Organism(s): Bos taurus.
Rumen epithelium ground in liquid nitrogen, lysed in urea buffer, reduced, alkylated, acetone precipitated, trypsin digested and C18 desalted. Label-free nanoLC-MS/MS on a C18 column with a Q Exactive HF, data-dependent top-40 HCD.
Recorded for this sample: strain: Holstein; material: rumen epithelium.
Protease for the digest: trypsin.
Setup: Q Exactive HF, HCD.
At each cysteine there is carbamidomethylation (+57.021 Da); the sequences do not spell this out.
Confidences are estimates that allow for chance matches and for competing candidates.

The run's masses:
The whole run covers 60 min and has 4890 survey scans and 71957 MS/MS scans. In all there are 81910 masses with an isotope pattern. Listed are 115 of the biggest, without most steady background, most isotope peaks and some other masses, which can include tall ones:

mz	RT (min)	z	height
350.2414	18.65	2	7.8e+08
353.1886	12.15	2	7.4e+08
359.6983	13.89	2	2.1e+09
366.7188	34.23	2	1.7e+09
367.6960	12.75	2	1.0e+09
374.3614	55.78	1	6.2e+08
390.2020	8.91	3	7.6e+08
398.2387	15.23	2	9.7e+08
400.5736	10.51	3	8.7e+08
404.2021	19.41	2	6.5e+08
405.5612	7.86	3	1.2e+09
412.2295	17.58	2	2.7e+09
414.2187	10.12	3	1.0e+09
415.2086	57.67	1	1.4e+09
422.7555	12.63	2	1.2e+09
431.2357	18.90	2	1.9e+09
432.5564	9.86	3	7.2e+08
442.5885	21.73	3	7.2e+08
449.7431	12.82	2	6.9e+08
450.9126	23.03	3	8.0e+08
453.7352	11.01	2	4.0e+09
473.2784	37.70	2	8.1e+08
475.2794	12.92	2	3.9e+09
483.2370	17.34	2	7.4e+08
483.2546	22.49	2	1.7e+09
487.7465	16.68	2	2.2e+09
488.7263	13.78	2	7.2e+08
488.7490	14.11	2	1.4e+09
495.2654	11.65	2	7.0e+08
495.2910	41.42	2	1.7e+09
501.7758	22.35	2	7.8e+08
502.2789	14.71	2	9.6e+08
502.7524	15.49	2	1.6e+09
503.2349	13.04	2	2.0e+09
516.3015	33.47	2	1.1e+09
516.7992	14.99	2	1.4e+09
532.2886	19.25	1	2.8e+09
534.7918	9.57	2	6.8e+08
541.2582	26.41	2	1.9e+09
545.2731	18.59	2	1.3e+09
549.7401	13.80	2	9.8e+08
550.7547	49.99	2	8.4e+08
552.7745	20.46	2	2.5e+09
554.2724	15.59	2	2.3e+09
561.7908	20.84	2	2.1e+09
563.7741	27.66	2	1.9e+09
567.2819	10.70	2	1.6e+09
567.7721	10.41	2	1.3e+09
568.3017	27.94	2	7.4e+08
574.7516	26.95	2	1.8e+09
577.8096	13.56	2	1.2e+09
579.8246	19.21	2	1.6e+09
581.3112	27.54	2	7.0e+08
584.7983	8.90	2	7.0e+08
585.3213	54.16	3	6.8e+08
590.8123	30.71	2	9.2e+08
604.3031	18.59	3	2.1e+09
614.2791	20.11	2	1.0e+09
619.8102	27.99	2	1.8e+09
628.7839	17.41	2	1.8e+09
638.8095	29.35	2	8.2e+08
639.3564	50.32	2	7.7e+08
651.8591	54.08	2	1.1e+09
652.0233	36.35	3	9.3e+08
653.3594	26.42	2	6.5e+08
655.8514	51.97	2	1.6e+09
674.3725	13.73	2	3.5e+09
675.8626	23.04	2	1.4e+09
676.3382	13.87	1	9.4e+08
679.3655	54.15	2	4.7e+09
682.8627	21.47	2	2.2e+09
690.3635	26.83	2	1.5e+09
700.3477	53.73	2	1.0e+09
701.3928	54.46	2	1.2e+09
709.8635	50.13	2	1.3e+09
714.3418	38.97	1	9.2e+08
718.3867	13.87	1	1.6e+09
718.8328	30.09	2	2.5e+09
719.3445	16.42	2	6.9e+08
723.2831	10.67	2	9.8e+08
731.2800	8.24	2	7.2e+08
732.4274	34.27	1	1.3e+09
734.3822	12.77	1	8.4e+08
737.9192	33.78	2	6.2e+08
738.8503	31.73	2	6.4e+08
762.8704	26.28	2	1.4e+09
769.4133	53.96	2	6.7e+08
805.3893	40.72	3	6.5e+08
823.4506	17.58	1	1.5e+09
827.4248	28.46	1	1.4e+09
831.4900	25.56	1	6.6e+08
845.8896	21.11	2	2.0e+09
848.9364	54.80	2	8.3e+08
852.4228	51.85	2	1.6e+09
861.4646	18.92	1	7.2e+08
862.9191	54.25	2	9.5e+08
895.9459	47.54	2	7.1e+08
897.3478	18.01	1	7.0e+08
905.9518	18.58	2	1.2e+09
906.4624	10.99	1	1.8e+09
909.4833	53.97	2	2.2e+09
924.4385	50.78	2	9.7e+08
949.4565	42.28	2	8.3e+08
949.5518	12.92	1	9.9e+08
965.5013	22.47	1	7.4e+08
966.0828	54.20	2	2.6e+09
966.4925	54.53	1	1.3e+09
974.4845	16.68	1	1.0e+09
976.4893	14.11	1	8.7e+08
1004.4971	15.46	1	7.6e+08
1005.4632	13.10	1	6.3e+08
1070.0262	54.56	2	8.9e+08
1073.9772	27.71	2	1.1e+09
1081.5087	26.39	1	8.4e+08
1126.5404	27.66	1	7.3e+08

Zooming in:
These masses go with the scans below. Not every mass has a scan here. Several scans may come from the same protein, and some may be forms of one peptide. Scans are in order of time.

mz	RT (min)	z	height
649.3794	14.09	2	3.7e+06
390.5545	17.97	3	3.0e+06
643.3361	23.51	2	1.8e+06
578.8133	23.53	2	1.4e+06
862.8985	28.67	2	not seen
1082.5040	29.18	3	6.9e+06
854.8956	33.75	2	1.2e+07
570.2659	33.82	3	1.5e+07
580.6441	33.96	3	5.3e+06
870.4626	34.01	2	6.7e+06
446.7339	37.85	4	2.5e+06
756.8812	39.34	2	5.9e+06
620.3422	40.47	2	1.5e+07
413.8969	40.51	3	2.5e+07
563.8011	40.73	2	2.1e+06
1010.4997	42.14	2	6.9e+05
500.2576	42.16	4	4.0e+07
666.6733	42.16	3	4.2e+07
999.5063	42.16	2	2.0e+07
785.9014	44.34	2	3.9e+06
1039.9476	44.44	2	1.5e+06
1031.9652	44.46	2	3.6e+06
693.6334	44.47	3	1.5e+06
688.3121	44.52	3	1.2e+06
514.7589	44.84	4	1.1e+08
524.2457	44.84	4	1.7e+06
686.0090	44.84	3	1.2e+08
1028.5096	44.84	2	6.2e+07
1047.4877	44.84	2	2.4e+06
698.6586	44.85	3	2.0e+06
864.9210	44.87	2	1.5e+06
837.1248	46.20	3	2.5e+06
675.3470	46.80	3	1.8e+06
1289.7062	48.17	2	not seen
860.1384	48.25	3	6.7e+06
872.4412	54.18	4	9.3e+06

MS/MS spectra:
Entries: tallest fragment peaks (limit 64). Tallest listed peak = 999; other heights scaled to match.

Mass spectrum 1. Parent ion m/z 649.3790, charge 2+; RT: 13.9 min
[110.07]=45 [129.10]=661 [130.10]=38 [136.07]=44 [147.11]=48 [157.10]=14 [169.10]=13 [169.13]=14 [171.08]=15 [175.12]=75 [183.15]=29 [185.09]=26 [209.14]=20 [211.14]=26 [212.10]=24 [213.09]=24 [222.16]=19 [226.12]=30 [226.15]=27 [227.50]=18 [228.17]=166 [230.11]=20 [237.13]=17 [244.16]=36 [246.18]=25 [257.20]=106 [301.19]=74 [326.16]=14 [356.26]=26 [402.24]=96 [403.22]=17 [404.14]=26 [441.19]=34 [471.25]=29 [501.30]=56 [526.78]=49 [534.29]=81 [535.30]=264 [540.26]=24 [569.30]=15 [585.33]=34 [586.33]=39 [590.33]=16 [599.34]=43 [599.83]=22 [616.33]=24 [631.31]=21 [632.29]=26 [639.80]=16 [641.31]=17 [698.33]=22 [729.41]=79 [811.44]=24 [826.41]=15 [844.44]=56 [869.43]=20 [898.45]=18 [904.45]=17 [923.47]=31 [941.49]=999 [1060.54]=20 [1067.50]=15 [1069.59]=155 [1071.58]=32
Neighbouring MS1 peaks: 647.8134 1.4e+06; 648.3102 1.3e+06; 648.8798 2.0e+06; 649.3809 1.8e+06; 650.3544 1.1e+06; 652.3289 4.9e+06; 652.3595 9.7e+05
Proposed peptide: VKKPDLDVTGPK picked at isotope +1
Match probability: 0.99
Source protein: AHNAK nucleoprotein (AHNAK, A0A3Q1NE82)
Fragment matches:
129.10: y1-18
130.10: y1-18 iso1
147.11: y1
185.09: int(PD-28)
211.14: b2-17
213.09: int(PD)
226.15: y2-18
228.17: b2
244.16: y2
257.20: int(KK)
301.19: y3
356.26: b3
402.24: y4
441.19: int(PDLD)
471.25: y9^2+
501.30: y5
526.78: y10-17^2+
535.30: y10^2+
540.26: int(PDLDV)
599.34: y11^2+
616.33: y6
729.41: y7
826.41: y8-18
844.44: y8
923.47: y9-18
941.49: y9
1069.59: y10

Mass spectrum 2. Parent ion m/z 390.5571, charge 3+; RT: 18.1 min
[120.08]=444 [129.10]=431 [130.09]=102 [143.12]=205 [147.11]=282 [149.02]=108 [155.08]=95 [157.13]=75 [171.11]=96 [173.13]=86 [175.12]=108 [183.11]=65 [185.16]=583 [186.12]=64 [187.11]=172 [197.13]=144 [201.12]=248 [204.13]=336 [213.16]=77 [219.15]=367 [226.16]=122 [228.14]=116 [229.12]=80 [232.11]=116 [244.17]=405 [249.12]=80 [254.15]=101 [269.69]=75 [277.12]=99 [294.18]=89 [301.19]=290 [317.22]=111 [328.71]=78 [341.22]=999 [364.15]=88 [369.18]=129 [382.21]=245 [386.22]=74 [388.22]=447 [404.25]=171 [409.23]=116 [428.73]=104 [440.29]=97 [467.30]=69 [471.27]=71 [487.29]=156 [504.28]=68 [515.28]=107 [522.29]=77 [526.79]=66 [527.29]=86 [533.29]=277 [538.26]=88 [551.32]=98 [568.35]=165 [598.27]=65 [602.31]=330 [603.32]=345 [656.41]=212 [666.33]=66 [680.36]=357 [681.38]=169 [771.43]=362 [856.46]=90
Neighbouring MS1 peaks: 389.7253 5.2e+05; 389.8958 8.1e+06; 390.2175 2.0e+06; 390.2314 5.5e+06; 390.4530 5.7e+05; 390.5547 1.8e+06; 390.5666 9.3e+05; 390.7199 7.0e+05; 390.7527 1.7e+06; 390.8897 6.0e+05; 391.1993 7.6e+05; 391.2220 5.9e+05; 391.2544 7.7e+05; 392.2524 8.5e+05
Proposed peptide: VEGLDGGLKGPK
Match probability: 0.99
Source protein: AHNAK nucleoprotein (AHNAK, A0A3Q1NE82)
Fragment matches:
129.10: y1-18
130.09: y1-17
147.11: y1
201.12: a2
228.14: int(GGL)
229.12: b2
244.17: y2
301.19: y3
328.71: y7^2+
386.22: y8^2+
471.27: y10^2+
526.79: y11-18^2+
527.29: y11-17^2+
656.41: y7
771.43: y8
Probable second peptide in the scan: IKAPGVDVSGPK, 3+, precursor 389.90. Ions: y4 388.22, b5 467.30, y5 487.29, y6 602.31

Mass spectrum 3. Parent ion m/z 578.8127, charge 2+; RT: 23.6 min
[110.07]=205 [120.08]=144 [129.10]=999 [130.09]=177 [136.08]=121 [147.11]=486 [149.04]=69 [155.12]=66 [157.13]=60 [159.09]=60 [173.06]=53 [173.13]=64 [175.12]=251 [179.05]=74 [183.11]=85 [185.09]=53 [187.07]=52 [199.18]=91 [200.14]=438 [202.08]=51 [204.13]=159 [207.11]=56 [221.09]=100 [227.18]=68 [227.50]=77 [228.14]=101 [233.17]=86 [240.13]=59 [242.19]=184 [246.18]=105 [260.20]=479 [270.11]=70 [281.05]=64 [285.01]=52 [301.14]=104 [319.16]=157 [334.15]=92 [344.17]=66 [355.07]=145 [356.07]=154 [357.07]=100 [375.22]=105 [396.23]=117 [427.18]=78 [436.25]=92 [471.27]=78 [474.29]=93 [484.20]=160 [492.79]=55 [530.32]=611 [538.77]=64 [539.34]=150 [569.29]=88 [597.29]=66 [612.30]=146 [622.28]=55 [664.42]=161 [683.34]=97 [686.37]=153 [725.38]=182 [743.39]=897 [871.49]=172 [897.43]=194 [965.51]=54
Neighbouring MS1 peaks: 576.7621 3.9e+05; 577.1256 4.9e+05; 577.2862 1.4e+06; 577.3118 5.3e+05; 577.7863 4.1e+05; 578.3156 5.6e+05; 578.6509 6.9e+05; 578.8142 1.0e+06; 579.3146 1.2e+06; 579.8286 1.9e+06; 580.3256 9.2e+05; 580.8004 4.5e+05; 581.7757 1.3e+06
Proposed peptide: GDLKGPDVDIK
Match probability: 0.99
Source protein: AHNAK nucleoprotein (AHNAK, A0A3Q1NE82)
Fragment matches:
129.10: y1-18
130.09: y1-17
147.11: y1
173.06: b2
242.19: y2-18
260.20: y2
270.11: int(GPD)
375.22: y3
427.18: int(PDVD)
436.25: y8^2+
474.29: y4
492.79: y9^2+
683.34: b7
686.37: y6
725.38: y7-18
743.39: y7
871.49: y8
897.43: b9

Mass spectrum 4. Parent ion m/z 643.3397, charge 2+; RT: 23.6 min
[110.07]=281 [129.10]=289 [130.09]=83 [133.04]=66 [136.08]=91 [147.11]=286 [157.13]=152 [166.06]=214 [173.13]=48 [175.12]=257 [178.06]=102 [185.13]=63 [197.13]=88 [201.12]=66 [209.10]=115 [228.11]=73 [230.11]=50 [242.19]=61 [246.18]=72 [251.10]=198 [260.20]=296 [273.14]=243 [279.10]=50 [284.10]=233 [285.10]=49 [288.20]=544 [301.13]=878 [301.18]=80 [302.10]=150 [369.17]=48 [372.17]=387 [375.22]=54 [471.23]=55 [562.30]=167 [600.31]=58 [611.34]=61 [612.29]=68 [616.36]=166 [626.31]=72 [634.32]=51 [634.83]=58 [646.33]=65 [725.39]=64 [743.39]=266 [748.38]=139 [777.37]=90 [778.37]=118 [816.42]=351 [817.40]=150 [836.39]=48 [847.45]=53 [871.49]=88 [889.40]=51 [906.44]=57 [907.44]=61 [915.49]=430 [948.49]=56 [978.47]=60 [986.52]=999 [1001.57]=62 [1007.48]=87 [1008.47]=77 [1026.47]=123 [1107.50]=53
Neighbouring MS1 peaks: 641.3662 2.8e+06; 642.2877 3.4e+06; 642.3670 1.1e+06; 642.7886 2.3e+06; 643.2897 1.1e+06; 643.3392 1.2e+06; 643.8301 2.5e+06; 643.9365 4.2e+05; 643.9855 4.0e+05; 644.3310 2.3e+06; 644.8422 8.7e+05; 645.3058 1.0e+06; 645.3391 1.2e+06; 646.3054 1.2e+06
Against scan 3, the neutral mass is about 129.05 Da heavier. The two peak together, so the shorter may have broken off the longer in the ion source. Recurring here: scan 3's y1, y2, y3, y7 and y8. Shifted by that mass: that scan's b9 to 1026.47 (b10 here).
Proposed peptide: EGDLKGPDVDIK
Match probability: 0.90
Source protein: AHNAK nucleoprotein (AHNAK, A0A3Q1NE82)
Fragment matches:
129.10: y1-18
130.09: y1-17
147.11: y1
242.19: y2-18
260.20: y2
302.10: b3
375.22: y3
634.32: precursor-18^2+
634.83: precursor-17^2+
725.39: y7-18
743.39: y7
871.49: y8
1008.47: b10-18
1026.47: b10

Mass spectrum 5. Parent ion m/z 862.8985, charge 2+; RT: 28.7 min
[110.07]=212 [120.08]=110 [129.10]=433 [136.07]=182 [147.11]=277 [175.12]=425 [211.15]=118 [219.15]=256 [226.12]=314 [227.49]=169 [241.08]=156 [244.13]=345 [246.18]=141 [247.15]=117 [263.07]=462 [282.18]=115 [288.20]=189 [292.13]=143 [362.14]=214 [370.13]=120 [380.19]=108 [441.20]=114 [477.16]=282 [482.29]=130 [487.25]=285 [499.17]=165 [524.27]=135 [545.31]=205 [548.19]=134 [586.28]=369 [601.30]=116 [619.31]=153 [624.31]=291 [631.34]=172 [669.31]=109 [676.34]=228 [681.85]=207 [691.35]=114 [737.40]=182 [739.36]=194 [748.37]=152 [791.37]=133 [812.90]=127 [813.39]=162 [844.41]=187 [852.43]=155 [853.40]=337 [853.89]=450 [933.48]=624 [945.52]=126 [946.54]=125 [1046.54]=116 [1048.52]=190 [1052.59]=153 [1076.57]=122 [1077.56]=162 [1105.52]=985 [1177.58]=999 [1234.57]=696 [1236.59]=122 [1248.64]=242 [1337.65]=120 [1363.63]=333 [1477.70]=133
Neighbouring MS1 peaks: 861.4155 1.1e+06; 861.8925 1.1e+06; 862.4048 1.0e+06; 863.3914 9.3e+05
Proposed peptide: M[Oxidation]DVDAPDIDIHGPEGK
Match probability: 0.99
Source protein: AHNAK nucleoprotein (AHNAK, A0A3Q1NE82)
Fragment matches:
110.07: imm(H)
129.10: y1-18
147.11: y1
263.07: b2
362.14: b3
441.20: int(PDID)
477.16: b4
487.25: y5
548.19: b5
624.31: y6
737.40: y7
852.43: y8
853.89: precursor-18^2+
1177.58: y11
1248.64: y12
1363.63: y13

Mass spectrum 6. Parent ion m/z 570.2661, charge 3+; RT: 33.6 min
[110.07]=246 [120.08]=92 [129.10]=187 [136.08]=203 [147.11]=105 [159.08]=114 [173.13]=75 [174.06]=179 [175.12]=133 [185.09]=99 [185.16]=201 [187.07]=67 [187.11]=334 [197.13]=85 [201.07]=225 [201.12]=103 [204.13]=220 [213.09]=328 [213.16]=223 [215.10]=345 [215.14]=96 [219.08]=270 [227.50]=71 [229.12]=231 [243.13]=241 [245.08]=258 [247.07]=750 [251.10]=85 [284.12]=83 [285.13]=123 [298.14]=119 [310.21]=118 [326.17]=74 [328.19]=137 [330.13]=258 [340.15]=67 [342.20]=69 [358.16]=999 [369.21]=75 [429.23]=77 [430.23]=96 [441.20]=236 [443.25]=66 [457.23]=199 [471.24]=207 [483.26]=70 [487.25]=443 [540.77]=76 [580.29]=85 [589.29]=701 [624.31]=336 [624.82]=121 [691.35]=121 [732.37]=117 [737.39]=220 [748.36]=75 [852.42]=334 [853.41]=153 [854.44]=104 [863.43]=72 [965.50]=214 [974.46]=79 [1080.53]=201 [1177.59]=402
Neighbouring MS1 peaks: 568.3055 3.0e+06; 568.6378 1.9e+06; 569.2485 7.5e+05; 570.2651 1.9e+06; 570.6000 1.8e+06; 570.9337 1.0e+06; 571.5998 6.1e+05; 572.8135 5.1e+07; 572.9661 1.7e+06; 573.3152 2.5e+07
Compared with scan 5, the neutral mass is about 16.01 Da lighter. Recurring here: scan 5's y1, y5, y6, y7, y8 and y11.
Proposed peptide: MDVDAPDIDIHGPEGK
Match probability: 0.99
Source protein: AHNAK nucleoprotein (AHNAK, A0A3Q1NE82)
Fragment matches:
110.07: imm(H)
129.10: y1-18
147.11: y1
159.08: int(DA-28)
185.09: int(PD-28)
187.07: int(DA)
187.11: y2-17
201.12: int(DI-28)
204.13: y2
213.09: int(PD)
215.10: int(DV)
219.08: a2
229.12: int(DI)
247.07: b2
284.12: int(DAP)
326.17: int(PDI)
330.13: int(DVD)
342.20: int(IDI)
430.23: y4
441.20: int(PDID)
457.23: int(DIDI)
483.26: y9^2+
487.25: y5
540.77: y10^2+
580.29: y11-18^2+
589.29: y11^2+
624.31: y6
624.82: y12^2+
737.39: y7
852.42: y8
965.50: y9
1080.53: y10
1177.59: y11

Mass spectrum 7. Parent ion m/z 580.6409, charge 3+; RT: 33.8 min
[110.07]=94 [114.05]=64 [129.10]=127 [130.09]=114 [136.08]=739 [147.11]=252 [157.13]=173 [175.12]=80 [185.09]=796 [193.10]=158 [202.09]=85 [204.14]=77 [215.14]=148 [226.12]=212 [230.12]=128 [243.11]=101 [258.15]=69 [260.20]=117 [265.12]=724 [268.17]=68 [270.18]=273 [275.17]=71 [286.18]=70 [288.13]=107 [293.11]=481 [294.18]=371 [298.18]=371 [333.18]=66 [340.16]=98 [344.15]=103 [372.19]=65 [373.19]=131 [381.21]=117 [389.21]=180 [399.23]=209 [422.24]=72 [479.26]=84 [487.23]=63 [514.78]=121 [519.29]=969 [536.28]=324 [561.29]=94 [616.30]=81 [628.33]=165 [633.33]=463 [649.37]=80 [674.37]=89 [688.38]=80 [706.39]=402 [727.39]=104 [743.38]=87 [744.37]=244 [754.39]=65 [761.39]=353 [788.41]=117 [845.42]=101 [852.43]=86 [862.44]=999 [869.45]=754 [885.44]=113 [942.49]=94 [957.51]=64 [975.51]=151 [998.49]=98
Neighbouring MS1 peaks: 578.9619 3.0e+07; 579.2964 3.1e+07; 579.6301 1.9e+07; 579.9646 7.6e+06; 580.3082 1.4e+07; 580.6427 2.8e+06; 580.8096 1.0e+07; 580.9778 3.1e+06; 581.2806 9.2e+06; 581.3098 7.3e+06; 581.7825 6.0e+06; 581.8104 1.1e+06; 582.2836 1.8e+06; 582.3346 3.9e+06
Proposed peptide: VKGDLDVAGPNLEGDLK
Match probability: 0.90
Source protein: AHNAK nucleoprotein (AHNAK, A0A3Q1NE82)
Fragment matches:
129.10: y1-18
130.09: y1-17
147.11: y1
260.20: y2
268.17: b3-17
561.29: y5
628.33: b6
674.37: y6
727.39: b7
788.41: y7
942.49: y9
Probable second peptide in the scan: YEYGIFNQK, 2+, precursor 581.28. Ions: y2 275.17, b2 293.11, y3 389.21, y4 536.28, y5 649.37, y6 706.39, y7 869.45, y8 998.49

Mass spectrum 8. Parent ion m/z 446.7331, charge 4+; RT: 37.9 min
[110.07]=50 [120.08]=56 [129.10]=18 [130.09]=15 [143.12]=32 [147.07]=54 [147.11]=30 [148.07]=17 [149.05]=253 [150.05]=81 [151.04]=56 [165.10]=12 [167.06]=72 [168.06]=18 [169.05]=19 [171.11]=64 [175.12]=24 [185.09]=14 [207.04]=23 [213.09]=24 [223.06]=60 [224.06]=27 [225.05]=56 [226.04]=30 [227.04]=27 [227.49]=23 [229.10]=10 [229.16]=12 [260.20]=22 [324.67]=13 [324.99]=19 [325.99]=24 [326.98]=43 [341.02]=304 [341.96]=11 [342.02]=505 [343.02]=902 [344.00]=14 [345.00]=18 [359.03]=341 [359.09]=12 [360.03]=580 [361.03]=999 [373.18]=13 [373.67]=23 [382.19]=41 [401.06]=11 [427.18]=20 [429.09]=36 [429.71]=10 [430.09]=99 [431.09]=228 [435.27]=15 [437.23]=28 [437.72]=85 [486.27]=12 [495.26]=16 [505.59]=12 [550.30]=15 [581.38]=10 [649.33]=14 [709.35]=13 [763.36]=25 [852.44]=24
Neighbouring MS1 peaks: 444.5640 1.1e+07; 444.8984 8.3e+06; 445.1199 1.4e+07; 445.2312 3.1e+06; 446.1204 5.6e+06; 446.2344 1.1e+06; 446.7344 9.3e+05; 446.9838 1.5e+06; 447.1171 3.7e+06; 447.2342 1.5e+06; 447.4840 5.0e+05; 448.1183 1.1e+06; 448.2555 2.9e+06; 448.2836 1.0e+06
Proposed peptide: VAVPDVDVHGPDWHLK
Match probability: 0.75
Close rivals: other 0.25
Source protein: AHNAK nucleoprotein (AHNAK, A0A3Q1NE82), if the peptide is right
Fragment matches:
110.07: imm(H)
129.10: y1-18
130.09: y1-17
143.12: a2
147.11: y1
171.11: b2
260.20: y2
495.26: b10^2+
505.59: y13^3+
709.35: y12^2+
852.44: y7

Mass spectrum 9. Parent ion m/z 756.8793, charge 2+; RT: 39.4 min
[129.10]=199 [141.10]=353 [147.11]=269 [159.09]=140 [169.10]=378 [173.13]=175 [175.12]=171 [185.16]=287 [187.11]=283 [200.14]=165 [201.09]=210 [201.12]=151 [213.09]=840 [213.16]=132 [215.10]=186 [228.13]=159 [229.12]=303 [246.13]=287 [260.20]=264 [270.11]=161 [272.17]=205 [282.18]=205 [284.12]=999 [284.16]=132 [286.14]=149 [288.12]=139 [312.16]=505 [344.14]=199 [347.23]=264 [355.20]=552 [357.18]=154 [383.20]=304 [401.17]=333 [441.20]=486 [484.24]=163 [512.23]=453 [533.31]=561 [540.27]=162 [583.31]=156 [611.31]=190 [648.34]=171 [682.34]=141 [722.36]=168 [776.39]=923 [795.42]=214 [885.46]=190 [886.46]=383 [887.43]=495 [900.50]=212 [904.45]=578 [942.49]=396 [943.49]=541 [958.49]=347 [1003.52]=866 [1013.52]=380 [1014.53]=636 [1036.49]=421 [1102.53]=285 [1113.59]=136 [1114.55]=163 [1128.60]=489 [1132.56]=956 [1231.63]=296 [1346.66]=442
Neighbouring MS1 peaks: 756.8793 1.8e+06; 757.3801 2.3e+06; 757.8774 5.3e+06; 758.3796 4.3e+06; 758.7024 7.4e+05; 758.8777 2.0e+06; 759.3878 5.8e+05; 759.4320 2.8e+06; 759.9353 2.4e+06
Relative to scan 7, this peptide measures about 227.16 Da lighter. The peaks in common include that scan's y1, y2 and y9. Shifted by that mass: scan 7's b6 to 401.17 (b4 here).
Proposed peptide: GDLDVAGPNLEGDLK
Match probability: 0.90
Source protein: AHNAK nucleoprotein (AHNAK, A0A3Q1NE82)
Fragment matches:
129.10: y1-18
147.11: y1
260.20: y2
286.14: b3
401.17: b4
942.49: y9
1013.52: y10
Probable second peptide in the scan: APDVEVQGADWSLK, 2+, precursor 757.88. Ions: b2 169.10, b3 284.12, y3 347.23, b4 383.20, b5 512.23, y4 533.31, b6 611.31, y5 648.34, y7 776.39, y8 904.45, y9 1003.52, y10 1132.56, y11 1231.63, y12 1346.66

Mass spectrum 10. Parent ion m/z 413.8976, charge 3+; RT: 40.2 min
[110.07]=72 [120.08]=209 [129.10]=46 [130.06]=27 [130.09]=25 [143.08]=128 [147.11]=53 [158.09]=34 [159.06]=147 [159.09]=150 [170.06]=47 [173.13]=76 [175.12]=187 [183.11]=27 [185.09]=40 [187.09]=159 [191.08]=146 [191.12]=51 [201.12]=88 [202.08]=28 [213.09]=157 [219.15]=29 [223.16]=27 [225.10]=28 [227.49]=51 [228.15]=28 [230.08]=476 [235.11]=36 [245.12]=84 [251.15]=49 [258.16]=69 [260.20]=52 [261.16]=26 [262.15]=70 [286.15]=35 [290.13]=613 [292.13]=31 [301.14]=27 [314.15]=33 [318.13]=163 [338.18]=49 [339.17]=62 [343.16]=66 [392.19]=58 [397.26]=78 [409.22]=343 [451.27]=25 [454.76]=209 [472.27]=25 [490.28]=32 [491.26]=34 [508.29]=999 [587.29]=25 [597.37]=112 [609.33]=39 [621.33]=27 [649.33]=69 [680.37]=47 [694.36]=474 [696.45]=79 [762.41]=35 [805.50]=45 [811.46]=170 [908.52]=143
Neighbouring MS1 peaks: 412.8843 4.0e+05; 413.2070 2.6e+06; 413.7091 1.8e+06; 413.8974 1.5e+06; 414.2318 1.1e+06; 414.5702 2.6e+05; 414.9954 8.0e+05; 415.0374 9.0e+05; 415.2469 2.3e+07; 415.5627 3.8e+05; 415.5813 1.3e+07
Proposed peptide: ISMPDVSLHLK
Match probability: 0.99
Source protein: AHNAK nucleoprotein (AHNAK, A0A3Q1NE82)
Fragment matches:
110.07: imm(H)
129.10: y1-18
130.09: y1-17
147.11: y1
173.13: a2
183.11: b2-18
201.12: b2
260.20: y2
314.15: b3-18
397.26: y3
454.76: y8^2+
597.37: y5
696.45: y6
811.46: y7
908.52: y8

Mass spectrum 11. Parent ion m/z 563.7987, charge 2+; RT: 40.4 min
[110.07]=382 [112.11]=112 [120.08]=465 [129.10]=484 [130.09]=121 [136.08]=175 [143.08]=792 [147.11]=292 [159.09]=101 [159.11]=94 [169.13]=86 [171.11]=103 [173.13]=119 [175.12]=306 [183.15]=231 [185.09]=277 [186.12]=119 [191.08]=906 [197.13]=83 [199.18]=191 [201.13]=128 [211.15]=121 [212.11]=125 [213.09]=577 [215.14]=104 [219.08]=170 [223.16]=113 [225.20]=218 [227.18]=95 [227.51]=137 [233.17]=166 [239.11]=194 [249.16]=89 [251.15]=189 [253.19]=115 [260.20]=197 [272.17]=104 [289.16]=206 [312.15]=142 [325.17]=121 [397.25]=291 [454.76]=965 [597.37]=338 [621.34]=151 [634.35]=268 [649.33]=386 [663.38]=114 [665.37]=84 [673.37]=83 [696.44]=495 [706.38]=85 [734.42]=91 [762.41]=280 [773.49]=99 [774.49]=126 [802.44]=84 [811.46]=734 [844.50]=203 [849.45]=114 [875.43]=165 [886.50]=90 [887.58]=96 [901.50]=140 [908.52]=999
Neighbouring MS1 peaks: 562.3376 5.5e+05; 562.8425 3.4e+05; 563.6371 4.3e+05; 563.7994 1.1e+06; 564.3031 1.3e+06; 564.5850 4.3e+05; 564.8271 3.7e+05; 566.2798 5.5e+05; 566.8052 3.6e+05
Relative to scan 10, this peptide measures about 113.09 Da lighter. Recurring here: scan 10's y1, y2, y3, y5, y6, y7, y8 and y8^2+.
Proposed peptide: SMPDVSLHLK
Match probability: 0.99
Source protein: AHNAK nucleoprotein (AHNAK, A0A3Q1NE82)
Fragment matches:
110.07: imm(H)
129.10: y1-18
130.09: y1-17
147.11: y1
191.08: a2
219.08: b2
260.20: y2
312.15: int(PDV)
397.25: y3
454.76: y8^2+
597.37: y5
649.33: int(PDVSLH)
696.44: y6
811.46: y7
908.52: y8

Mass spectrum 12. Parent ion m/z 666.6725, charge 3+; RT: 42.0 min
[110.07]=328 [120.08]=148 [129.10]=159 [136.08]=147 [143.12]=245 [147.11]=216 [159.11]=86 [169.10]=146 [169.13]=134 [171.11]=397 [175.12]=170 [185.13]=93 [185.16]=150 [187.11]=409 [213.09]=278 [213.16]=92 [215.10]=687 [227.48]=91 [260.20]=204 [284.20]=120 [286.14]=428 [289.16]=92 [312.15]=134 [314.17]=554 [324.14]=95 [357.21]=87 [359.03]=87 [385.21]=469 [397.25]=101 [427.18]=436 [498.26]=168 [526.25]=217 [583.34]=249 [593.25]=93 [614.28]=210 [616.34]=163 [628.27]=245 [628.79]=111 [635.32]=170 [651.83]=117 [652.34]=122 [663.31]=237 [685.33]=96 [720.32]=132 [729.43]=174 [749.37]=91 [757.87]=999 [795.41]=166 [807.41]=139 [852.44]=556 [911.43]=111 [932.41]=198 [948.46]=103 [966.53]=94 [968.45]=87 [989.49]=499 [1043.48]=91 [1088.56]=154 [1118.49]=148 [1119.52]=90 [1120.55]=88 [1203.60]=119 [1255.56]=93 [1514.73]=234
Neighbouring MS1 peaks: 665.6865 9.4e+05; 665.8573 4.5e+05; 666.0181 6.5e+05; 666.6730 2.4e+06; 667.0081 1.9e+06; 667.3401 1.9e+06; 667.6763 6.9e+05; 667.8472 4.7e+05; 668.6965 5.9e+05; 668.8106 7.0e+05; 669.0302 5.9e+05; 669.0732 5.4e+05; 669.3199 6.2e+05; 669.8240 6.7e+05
Proposed peptide: VDVAVPDVDVHGPDWHLK
Match probability: 0.99
Source protein: AHNAK nucleoprotein (AHNAK, A0A3Q1NE82)
Fragment matches:
110.07: imm(H)
129.10: y1-18
143.12: int(VA-28)
147.11: y1
171.11: int(VA)
187.11: a2
213.09: int(PD)
215.10: b2
260.20: y2
286.14: int(DVA)
312.15: int(VPD)
314.17: b3
324.14: int(WH)
357.21: a4
385.21: b4
397.25: y3
427.18: int(PDVD)
526.25: int(PDVDV)
583.34: y4
651.83: y11^2+
663.31: int(PDVDVH)
749.37: y13-17^2+
757.87: y13^2+
807.41: y14^2+
852.44: y7
989.49: y8
1088.56: y9
1203.60: b12
1514.73: y13

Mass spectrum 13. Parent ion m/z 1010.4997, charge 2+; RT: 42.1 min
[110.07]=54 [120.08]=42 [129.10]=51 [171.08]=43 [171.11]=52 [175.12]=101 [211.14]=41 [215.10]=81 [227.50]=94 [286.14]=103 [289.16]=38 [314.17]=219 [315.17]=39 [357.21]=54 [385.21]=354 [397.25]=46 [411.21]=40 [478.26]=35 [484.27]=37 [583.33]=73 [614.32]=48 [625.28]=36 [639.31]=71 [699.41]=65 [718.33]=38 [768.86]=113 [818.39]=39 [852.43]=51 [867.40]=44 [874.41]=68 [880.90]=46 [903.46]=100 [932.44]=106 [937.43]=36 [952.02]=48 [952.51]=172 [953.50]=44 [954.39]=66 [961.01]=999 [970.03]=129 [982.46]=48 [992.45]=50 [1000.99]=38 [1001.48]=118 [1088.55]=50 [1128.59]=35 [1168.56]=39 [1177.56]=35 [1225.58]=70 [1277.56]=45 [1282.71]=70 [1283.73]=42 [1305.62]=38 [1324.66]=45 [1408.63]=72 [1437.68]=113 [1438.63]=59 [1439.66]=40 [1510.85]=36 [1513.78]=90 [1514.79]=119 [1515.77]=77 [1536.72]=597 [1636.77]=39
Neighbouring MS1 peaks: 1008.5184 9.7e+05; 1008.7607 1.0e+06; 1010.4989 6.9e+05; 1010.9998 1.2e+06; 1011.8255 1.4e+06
Relative to scan 12, this peptide measures about 21.99 Da heavier. Recurring here: scan 12's b2, b3, b4, y3, y4, y7 and y9. Moved by the same mass, divided by the ion's charge: scan 12's b12 to 1225.58, y13 to 1536.72, y13^2+ to 768.86, y14^2+ to 818.39.
Proposed peptide: VDVAVPDVDVHGPDWHLK with a sodium ion in place of a proton (+21.982 Da); the site is not settled
Match probability: 0.90
Source protein: AHNAK nucleoprotein (AHNAK, A0A3Q1NE82)
Fragment matches:
110.07: imm(H)
129.10: y1-18
171.11: int(VA)
215.10: b2
286.14: int(DVA)
314.17: b3
357.21: a4
385.21: b4
397.25: y3
484.27: b5
583.33: y4
768.86: y13^2+
818.39: y14^2+
852.43: y7
880.90: b16^2+
903.46: y16^2+
932.44: b9
937.43: b17^2+
1001.48: precursor-18^2+
1088.55: y9
1168.56: b11
1225.58: b12
1324.66: y11
1437.68: b14
1439.66: y12
1536.72: y13

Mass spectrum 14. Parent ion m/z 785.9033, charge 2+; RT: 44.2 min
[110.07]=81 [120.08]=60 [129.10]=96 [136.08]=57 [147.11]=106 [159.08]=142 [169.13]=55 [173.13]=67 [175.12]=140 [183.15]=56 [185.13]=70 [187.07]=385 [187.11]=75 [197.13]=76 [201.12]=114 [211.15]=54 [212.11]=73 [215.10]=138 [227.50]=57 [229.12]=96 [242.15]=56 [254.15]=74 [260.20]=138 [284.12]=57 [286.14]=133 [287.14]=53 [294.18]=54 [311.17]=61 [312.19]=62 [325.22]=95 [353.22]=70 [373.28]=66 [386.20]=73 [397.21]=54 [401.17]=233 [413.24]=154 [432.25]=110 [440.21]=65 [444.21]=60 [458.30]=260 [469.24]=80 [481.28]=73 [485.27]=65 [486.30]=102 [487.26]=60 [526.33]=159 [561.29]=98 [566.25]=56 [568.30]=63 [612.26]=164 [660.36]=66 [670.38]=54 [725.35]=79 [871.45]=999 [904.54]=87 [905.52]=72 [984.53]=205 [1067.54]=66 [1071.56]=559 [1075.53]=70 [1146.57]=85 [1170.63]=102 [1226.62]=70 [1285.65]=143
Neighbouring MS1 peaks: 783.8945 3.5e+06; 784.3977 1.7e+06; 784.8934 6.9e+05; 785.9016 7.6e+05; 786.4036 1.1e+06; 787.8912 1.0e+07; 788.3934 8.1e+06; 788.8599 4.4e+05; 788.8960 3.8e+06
Proposed peptide: GEVDVSLPNVEGDLK
Match probability: 0.99
Source protein: AHNAK nucleoprotein (AHNAK, A0A3Q1NE82)
Fragment matches:
129.10: y1-18
147.11: y1
159.08: a2
173.13: int(SL-28)
187.07: b2
187.11: int(VS)
201.12: int(SL)
215.10: int(VD)
260.20: y2
286.14: b3
311.17: int(PNV)
401.17: b4
432.25: y4
440.21: int(PNVE)
561.29: y5
612.26: int(PNVEGD)
660.36: y6
871.45: y8
984.53: y9
1071.56: y10
1170.63: y11
1285.65: y12

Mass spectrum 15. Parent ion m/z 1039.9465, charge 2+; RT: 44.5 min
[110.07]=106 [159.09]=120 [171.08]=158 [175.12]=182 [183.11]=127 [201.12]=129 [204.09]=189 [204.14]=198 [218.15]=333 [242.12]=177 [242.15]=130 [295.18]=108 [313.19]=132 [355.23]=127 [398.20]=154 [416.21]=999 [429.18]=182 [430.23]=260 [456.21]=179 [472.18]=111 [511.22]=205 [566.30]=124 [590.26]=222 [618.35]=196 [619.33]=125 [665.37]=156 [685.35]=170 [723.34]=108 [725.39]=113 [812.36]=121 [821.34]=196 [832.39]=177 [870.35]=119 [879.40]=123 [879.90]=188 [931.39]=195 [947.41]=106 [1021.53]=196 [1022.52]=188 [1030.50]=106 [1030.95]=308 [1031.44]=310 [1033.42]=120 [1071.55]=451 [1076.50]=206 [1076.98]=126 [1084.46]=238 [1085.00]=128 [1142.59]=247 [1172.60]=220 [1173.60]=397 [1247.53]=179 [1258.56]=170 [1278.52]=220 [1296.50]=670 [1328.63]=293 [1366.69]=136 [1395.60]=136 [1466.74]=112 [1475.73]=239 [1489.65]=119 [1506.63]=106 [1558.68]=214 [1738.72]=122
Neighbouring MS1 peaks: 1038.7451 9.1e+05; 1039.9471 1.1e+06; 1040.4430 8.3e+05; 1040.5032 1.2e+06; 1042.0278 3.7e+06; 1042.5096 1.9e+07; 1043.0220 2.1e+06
Proposed peptide: GPSVDVEVPDVDLECPDAK, carrying a calcium ion in place of two protons (+37.947 Da) at an undetermined site
Match probability: 0.90
Source protein: AHNAK nucleoprotein (AHNAK, A0A3Q1NE82)
Fragment matches:
201.12: y2-17
218.15: y2
242.12: b3
430.23: y4
456.21: b5
590.26: y5
812.36: y14^2+
832.39: y7
947.41: y8
1030.95: precursor-18^2+
1031.44: precursor-17^2+
1033.42: b10
1247.53: b12
1278.52: y11-18
1296.50: y11
1395.60: y12
1489.65: b14
1506.63: y13-18
1738.72: y15

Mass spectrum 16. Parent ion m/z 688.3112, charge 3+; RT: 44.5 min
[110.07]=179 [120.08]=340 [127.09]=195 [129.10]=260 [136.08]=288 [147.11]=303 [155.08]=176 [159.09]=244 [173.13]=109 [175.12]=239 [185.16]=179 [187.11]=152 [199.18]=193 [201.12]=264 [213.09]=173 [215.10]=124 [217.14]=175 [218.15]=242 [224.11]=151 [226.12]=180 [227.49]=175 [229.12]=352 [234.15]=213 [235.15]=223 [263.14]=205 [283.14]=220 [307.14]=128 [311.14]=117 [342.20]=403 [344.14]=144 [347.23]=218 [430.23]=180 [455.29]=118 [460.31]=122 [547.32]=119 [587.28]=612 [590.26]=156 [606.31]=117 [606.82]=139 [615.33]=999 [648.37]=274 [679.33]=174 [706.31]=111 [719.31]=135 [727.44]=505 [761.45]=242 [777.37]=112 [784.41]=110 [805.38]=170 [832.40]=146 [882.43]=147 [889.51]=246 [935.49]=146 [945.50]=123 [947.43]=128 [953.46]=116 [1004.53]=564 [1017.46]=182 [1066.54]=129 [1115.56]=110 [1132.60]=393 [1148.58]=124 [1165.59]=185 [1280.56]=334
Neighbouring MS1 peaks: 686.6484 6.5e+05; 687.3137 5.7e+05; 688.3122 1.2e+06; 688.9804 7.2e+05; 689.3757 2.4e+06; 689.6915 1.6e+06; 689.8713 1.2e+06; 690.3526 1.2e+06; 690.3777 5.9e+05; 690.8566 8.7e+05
Relative to scan 15, the neutral mass is about 15.97 Da lighter. Recurring here: that scan's y2, y4, y5, y7 and y8. Shifted by that mass: that scan's b10 to 1017.46.
Proposed peptide: GPSVDVEVPDVDLECPDAK with a sodium ion in place of a proton (+21.982 Da) (unlocalised)
Match probability: 0.90
Source protein: AHNAK nucleoprotein (AHNAK, A0A3Q1NE82)
Fragment matches:
127.09: a2
129.10: y1-18
147.11: y1
155.08: b2
201.12: y2-17
218.15: y2
224.11: b3-18
430.23: y4
590.26: y5
679.33: y12^2+
706.31: b7
719.31: y6
805.38: b8
832.40: y7
947.43: y8
1017.46: b10

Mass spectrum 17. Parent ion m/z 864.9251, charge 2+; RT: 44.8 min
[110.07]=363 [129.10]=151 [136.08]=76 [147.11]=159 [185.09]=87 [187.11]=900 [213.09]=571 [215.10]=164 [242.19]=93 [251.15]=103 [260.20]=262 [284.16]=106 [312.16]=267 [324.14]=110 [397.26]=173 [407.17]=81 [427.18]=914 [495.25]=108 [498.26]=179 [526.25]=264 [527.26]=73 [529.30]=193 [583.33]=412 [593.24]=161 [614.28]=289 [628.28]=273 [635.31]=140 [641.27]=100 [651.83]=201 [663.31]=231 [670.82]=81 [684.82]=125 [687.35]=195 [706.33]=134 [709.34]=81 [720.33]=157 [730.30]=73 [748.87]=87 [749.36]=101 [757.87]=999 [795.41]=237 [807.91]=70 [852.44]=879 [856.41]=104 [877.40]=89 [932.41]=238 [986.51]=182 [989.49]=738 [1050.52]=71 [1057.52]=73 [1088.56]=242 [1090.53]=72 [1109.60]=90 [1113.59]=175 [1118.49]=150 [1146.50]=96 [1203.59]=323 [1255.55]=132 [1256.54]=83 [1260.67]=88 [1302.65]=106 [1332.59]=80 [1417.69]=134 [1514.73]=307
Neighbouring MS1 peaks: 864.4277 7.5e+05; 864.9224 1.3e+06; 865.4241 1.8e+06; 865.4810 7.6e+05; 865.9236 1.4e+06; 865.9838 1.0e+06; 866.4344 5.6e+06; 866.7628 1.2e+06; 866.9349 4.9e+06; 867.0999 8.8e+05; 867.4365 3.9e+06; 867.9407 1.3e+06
Proposed peptide: DVPDVDVHGPDWHLK
Match probability: 0.99
Source protein: AHNAK nucleoprotein (AHNAK, A0A3Q1NE82)
Fragment matches:
110.07: imm(H)
129.10: y1-18
147.11: y1
185.09: int(PD-28)
187.11: a2
213.09: int(PD)
215.10: b2
242.19: y2-18
251.15: int(HL)
260.20: y2
284.16: a3
312.16: b3
324.14: int(WH)
397.26: y3
407.17: int(HGPD)
427.18: b4
495.25: y8^2+
498.26: a5
526.25: b5
583.33: y4
641.27: b6
651.83: y11^2+
663.31: int(PDVDVH)
709.34: y12^2+
748.87: y13-18^2+
749.36: y13-17^2+
757.87: y13^2+
795.41: y6
852.44: y7
856.41: precursor-17^2+
877.40: b8
989.49: y8
1088.56: y9
1146.50: b11
1203.59: y10
1302.65: y11
1332.59: b12
1417.69: y12
1514.73: y13

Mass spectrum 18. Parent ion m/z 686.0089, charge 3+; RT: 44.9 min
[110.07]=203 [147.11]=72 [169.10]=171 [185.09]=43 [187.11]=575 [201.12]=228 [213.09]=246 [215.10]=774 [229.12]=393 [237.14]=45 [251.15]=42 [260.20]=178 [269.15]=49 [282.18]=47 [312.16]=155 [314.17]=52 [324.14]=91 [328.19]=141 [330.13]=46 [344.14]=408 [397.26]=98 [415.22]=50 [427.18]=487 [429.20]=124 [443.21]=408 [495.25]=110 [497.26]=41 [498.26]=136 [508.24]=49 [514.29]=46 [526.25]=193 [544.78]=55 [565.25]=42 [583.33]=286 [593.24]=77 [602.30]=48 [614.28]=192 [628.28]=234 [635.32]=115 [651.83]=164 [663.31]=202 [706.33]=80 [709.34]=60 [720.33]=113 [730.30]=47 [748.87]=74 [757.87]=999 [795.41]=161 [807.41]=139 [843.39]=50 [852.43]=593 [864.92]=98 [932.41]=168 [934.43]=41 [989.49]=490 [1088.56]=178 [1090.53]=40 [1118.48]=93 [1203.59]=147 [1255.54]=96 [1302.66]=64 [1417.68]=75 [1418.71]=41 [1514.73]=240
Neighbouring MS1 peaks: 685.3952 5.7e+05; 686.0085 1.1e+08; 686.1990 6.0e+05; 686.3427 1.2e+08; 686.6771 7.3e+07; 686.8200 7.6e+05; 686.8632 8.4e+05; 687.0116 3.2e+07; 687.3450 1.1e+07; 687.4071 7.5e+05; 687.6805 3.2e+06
Relative to scan 17, this peptide measures about 327.17 Da heavier. Shared peaks include scan 17's y9, y10, y11, y11^2+, y12, y12^2+, y13 and y13^2+.
Proposed peptide: VDIDVPDVDVHGPDWHLK
Match probability: 0.99
Source protein: AHNAK nucleoprotein (AHNAK, A0A3Q1NE82)
Fragment matches:
110.07: imm(H)
147.11: y1
185.09: int(PD-28)
187.11: a2
201.12: int(DI-28)
213.09: int(PD)
215.10: b2
229.12: int(DI)
237.14: int(VH)
251.15: int(HL)
260.20: y2
312.16: int(DVP)
314.17: int(VDV)
324.14: int(WH)
328.19: b3
330.13: int(DVD)
344.14: int(DID)
397.26: y3
415.22: a4
427.18: int(DVPD)
429.20: int(DVDV)
443.21: b4
495.25: y8^2+
526.25: int(PDVDV)
544.78: y9^2+
583.33: y4
602.30: y10^2+
651.83: y11^2+
663.31: int(PDVDVH)
709.34: y12^2+
748.87: y13-18^2+
757.87: y13^2+
795.41: y6
807.41: y14^2+
852.43: y7
864.92: y15^2+
989.49: y8
1088.56: y9
1203.59: y10
1302.66: y11
1417.68: y12
1514.73: y13

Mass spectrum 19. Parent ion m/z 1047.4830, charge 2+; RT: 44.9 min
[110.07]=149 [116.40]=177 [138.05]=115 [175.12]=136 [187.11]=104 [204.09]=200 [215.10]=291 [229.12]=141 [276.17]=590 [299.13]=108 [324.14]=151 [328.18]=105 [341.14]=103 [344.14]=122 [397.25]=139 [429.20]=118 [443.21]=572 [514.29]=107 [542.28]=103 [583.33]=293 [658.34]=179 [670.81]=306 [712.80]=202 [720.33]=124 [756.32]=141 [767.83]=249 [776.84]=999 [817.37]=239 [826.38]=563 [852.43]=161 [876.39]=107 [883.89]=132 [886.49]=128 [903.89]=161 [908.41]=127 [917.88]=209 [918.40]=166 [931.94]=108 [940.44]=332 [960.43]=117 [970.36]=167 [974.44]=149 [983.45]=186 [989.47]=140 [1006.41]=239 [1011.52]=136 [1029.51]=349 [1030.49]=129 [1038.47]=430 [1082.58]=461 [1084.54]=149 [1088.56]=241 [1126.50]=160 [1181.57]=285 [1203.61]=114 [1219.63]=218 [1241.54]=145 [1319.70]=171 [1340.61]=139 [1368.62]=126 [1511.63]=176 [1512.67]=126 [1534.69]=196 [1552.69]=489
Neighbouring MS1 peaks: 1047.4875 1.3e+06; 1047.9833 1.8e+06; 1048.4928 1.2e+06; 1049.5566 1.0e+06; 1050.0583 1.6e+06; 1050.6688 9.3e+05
Relative to scan 18, this peptide measures about 37.95 Da heavier. The peaks in common include scan 18's b2, b3, b4, y3, y4, y7 and y9. Shifted by that mass, divided by the ion's charge: that scan's y10 to 1241.54, y11 to 1340.61, y11^2+ to 670.81, y13 to 1552.69, y13^2+ to 776.84.
Proposed peptide: VDIDVPDVDVHGPDWHLK plus a calcium ion in place of two protons (+37.947 Da), site not determined
Match probability: 0.90
Source protein: AHNAK nucleoprotein (AHNAK, A0A3Q1NE82)
Fragment matches:
110.07: imm(H)
187.11: a2
215.10: b2
229.12: int(DI)
328.18: b3
344.14: int(DID)
397.25: y3
443.21: b4
542.28: b5
583.33: y4
670.81: y11^2+
756.32: b14^2+
767.83: y13-18^2+
776.84: y13^2+
817.37: y14-18^2+
826.38: y14^2+
852.43: y7
883.89: y15^2+
917.88: b16^2+
931.94: y16-17^2+
940.44: y16^2+
974.44: b17^2+
1006.41: b9
1038.47: precursor-18^2+
1088.56: y9
1241.54: y10
1340.61: y11
1511.63: b14
1534.69: y13-18
1552.69: y13

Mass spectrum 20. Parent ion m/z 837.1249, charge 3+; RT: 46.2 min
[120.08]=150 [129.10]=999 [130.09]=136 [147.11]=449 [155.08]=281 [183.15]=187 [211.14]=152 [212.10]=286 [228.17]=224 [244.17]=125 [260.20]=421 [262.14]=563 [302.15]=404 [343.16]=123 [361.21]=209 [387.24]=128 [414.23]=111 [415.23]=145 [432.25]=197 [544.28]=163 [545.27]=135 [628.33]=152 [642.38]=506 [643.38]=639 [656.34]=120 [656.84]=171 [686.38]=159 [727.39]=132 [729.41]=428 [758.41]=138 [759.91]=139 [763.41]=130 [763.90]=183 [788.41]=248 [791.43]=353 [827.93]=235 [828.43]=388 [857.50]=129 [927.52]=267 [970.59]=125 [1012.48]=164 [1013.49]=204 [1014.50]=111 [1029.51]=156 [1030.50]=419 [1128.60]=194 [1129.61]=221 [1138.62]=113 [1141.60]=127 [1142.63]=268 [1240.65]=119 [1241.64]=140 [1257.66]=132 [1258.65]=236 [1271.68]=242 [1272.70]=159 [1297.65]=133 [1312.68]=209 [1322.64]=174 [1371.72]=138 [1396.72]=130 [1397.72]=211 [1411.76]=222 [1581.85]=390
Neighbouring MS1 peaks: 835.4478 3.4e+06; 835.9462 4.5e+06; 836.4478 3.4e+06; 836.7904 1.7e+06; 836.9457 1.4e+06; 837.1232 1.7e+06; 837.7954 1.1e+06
Proposed peptide: VKGEVDVSLPNVEGDLKGPSLDIK picked at isotope +1
Match probability: 0.99
Source protein: AHNAK nucleoprotein (AHNAK, A0A3Q1NE82)
Fragment matches:
129.10: y1-18
130.09: y1-17
147.11: y1
211.14: b2-17
228.17: b2
260.20: y2
414.23: b4
628.33: b6
727.39: b7
729.41: y7
791.43: y15^2+
857.50: y8
927.52: b9
970.59: y9
1138.62: b11
1142.63: y11
1271.68: y12
1581.85: y15

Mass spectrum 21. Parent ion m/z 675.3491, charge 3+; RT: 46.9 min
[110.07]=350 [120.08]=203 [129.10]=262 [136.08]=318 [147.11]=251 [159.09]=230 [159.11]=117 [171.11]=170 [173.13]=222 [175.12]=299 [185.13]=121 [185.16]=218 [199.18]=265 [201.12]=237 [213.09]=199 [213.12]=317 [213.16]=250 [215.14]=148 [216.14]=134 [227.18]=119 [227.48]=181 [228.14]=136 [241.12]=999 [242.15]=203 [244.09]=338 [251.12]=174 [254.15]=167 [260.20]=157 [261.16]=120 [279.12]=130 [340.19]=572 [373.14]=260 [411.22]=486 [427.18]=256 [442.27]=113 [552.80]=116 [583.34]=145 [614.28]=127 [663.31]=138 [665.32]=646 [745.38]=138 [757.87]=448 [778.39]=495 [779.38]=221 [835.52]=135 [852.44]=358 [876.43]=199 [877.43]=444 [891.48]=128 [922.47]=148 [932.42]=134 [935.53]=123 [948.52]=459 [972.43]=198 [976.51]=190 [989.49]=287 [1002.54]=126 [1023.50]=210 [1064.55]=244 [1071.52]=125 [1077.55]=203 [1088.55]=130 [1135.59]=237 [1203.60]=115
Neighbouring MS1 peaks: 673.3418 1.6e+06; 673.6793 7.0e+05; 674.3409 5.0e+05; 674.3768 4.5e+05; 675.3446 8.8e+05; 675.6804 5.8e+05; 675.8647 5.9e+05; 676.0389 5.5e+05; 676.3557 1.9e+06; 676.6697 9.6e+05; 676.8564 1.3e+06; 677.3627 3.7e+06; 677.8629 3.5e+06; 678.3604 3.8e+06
Against scan 12, this peptide measures about 26.03 Da heavier. Recurring here: that scan's y1, y2, y4, y7, y8, y9 and y13^2+.
Proposed peptide: [Delta:H(2)C(2)]-VDVAVPDVDVHGPDWHLK
Match probability: 0.90
Source protein: AHNAK nucleoprotein (AHNAK, A0A3Q1NE82)
Fragment matches:
110.07: imm(H)
129.10: y1-18
147.11: y1
159.09: imm(W)
213.12: a2
241.12: b2
260.20: y2
340.19: b3
411.22: b4
427.18: int(PDVD)
583.34: y4
663.31: int(PDVDVH)
757.87: y13^2+
778.39: y6-17
852.44: y7
989.49: y8
1071.52: y9-17
1088.55: y9
1203.60: y10

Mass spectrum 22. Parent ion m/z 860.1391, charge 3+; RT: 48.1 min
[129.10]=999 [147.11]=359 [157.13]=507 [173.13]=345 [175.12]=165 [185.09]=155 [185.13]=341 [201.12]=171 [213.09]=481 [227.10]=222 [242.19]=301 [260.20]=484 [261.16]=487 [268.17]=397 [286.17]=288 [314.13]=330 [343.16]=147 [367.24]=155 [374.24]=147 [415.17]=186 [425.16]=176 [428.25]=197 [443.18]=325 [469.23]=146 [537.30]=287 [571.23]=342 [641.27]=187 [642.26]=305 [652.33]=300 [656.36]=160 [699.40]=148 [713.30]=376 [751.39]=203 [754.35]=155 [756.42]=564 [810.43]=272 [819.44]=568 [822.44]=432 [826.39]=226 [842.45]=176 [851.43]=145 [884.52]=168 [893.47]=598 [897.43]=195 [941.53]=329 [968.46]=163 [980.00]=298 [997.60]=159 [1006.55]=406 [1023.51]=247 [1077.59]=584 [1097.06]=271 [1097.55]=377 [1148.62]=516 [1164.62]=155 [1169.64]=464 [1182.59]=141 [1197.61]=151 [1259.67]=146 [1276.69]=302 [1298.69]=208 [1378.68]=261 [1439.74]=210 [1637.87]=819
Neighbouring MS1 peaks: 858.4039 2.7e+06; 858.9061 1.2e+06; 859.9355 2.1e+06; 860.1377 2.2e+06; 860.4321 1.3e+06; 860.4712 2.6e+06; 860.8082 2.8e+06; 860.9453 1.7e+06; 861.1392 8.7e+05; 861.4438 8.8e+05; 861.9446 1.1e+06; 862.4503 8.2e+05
Proposed peptide: LKGEIDVSVPELEGDLKGPQVDIK
Match probability: 0.99
Source protein: AHNAK nucleoprotein (AHNAK, A0A3Q1NE82)
Fragment matches:
129.10: y1-18
147.11: y1
242.19: b2
260.20: y2
268.17: int(VSV-18)
286.17: int(VSV)
343.16: int(QVD)
428.25: b4
469.23: int(PELE)
656.36: b6
699.40: y6
756.42: y7
810.43: y15-18^2+
819.44: y15^2+
822.44: y23^3+
842.45: b8
884.52: y8
941.53: b9
997.60: y9
1298.69: y12
1637.87: y15

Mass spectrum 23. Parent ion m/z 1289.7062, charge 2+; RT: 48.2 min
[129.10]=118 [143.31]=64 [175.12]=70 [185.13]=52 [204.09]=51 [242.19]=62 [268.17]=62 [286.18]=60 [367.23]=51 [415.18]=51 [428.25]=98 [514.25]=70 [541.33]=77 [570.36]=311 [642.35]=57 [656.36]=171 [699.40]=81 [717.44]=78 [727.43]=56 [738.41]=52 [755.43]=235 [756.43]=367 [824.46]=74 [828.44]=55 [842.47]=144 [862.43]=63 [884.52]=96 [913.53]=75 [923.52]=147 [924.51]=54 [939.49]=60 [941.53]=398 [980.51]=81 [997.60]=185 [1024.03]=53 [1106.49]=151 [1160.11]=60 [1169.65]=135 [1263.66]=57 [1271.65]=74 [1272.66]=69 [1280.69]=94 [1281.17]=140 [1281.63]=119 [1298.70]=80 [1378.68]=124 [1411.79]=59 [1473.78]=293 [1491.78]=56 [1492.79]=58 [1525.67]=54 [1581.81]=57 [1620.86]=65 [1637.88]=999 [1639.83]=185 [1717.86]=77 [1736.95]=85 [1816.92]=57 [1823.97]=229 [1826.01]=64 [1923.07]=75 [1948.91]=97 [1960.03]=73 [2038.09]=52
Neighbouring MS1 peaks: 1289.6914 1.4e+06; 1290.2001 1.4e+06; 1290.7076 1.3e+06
The same neutral mass as scan 22, at another charge and at about the same time. Shared peaks include scan 22's b8, b9, y6, y7, y8, y9, y12 and y15.
Proposed peptide: LKGEIDVSVPELEGDLKGPQVDIK
Match probability: 0.99
Source protein: AHNAK nucleoprotein (AHNAK, A0A3Q1NE82)
Fragment matches:
129.10: y1-18
242.19: b2
268.17: int(VSV-18)
286.18: int(VSV)
415.18: int(GEID)
428.25: b4
541.33: b5
656.36: b6
699.40: y6
727.43: a7
738.41: b7-17
755.43: b7
756.43: y7
824.46: b8-18
842.47: b8
884.52: y8
923.52: b9-18
924.51: b9-17
941.53: b9
980.51: b19-17^2+
997.60: y9
1160.11: b22^2+
1169.65: y11
1280.69: b12
1281.17: precursor-17^2+
1298.70: y12
1411.79: y13
1581.81: b15
1620.86: y15-17
1637.88: y15
1736.95: y16
1823.97: y17
1923.07: y18
1960.03: b19-17
2038.09: y19

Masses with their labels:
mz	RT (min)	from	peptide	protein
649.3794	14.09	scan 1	VKKPDLDVTGPK picked at isotope +1	AHNAK
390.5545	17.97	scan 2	VEGLDGGLKGPK	AHNAK
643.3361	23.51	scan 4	EGDLKGPDVDIK	AHNAK
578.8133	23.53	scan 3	GDLKGPDVDIK	AHNAK
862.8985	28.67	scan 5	M[Oxidation]DVDAPDIDIHGPEGK	AHNAK
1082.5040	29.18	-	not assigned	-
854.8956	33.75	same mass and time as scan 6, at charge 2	MDVDAPDIDIHGPEGK	AHNAK
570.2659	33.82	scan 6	MDVDAPDIDIHGPEGK	AHNAK
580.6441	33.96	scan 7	VKGDLDVAGPNLEGDLK	AHNAK
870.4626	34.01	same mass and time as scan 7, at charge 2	VKGDLDVAGPNLEGDLK	AHNAK
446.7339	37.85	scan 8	VAVPDVDVHGPDWHLK (uncertain)	AHNAK, if the peptide is right
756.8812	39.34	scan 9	GDLDVAGPNLEGDLK	AHNAK
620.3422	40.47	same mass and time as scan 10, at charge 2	ISMPDVSLHLK	AHNAK
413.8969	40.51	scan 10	ISMPDVSLHLK	AHNAK
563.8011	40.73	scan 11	SMPDVSLHLK	AHNAK
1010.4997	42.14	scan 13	VDVAVPDVDVHGPDWHLK, carrying a sodium ion in place of a proton (+21.982 Da) at an undetermined site	AHNAK
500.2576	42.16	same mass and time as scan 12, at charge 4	VDVAVPDVDVHGPDWHLK	AHNAK
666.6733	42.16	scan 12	VDVAVPDVDVHGPDWHLK	AHNAK
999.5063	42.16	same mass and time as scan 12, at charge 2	VDVAVPDVDVHGPDWHLK	AHNAK
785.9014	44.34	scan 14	GEVDVSLPNVEGDLK	AHNAK
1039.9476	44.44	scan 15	GPSVDVEVPDVDLECPDAK and a calcium ion in place of two protons (+37.947 Da), position not fixed by the fragments	AHNAK
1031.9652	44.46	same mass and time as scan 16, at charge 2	GPSVDVEVPDVDLECPDAK with a sodium ion in place of a proton (+21.982 Da) (unlocalised)	AHNAK
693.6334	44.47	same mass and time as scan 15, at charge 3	GPSVDVEVPDVDLECPDAK, carrying a calcium ion in place of two protons (+37.947 Da) at an undetermined site	AHNAK
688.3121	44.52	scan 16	GPSVDVEVPDVDLECPDAK and a sodium ion in place of a proton (+21.982 Da), position not fixed by the fragments	AHNAK
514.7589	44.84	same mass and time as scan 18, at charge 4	VDIDVPDVDVHGPDWHLK	AHNAK
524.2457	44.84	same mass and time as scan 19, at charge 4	VDIDVPDVDVHGPDWHLK plus a calcium ion in place of two protons (+37.947 Da), site not determined	AHNAK
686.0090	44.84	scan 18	VDIDVPDVDVHGPDWHLK	AHNAK
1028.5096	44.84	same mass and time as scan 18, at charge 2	VDIDVPDVDVHGPDWHLK	AHNAK
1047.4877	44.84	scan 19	VDIDVPDVDVHGPDWHLK, carrying a calcium ion in place of two protons (+37.947 Da) at an undetermined site	AHNAK
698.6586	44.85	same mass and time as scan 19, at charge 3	VDIDVPDVDVHGPDWHLK + a calcium ion in place of two protons (+37.947 Da) (site open)	AHNAK
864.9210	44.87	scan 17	DVPDVDVHGPDWHLK	AHNAK
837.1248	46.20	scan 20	VKGEVDVSLPNVEGDLKGPSLDIK picked at isotope +1	AHNAK
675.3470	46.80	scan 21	[Delta:H(2)C(2)]-VDVAVPDVDVHGPDWHLK	AHNAK
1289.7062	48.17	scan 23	LKGEIDVSVPELEGDLKGPQVDIK	AHNAK
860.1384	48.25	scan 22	LKGEIDVSVPELEGDLKGPQVDIK	AHNAK
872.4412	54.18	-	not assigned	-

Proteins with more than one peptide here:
- Scans 1, 2, 3, 4, 5, 6, 7, 9, 10, 11, 12, 13, 14, 15, 16, 17, 18, 19, 20, 21, 22 and 23: 16 peptides of AHNAK nucleoprotein (AHNAK, A0A3Q1NE82). These scans cover residues 1607-1618, 1709-1719, 2053-2095, 2544-2561, 2928-2945, 3029-3052, 3056-3071, 3169-3180, 3225-3241 and 3315-3326 of its 5640 residues. Scan 8 may belong here too.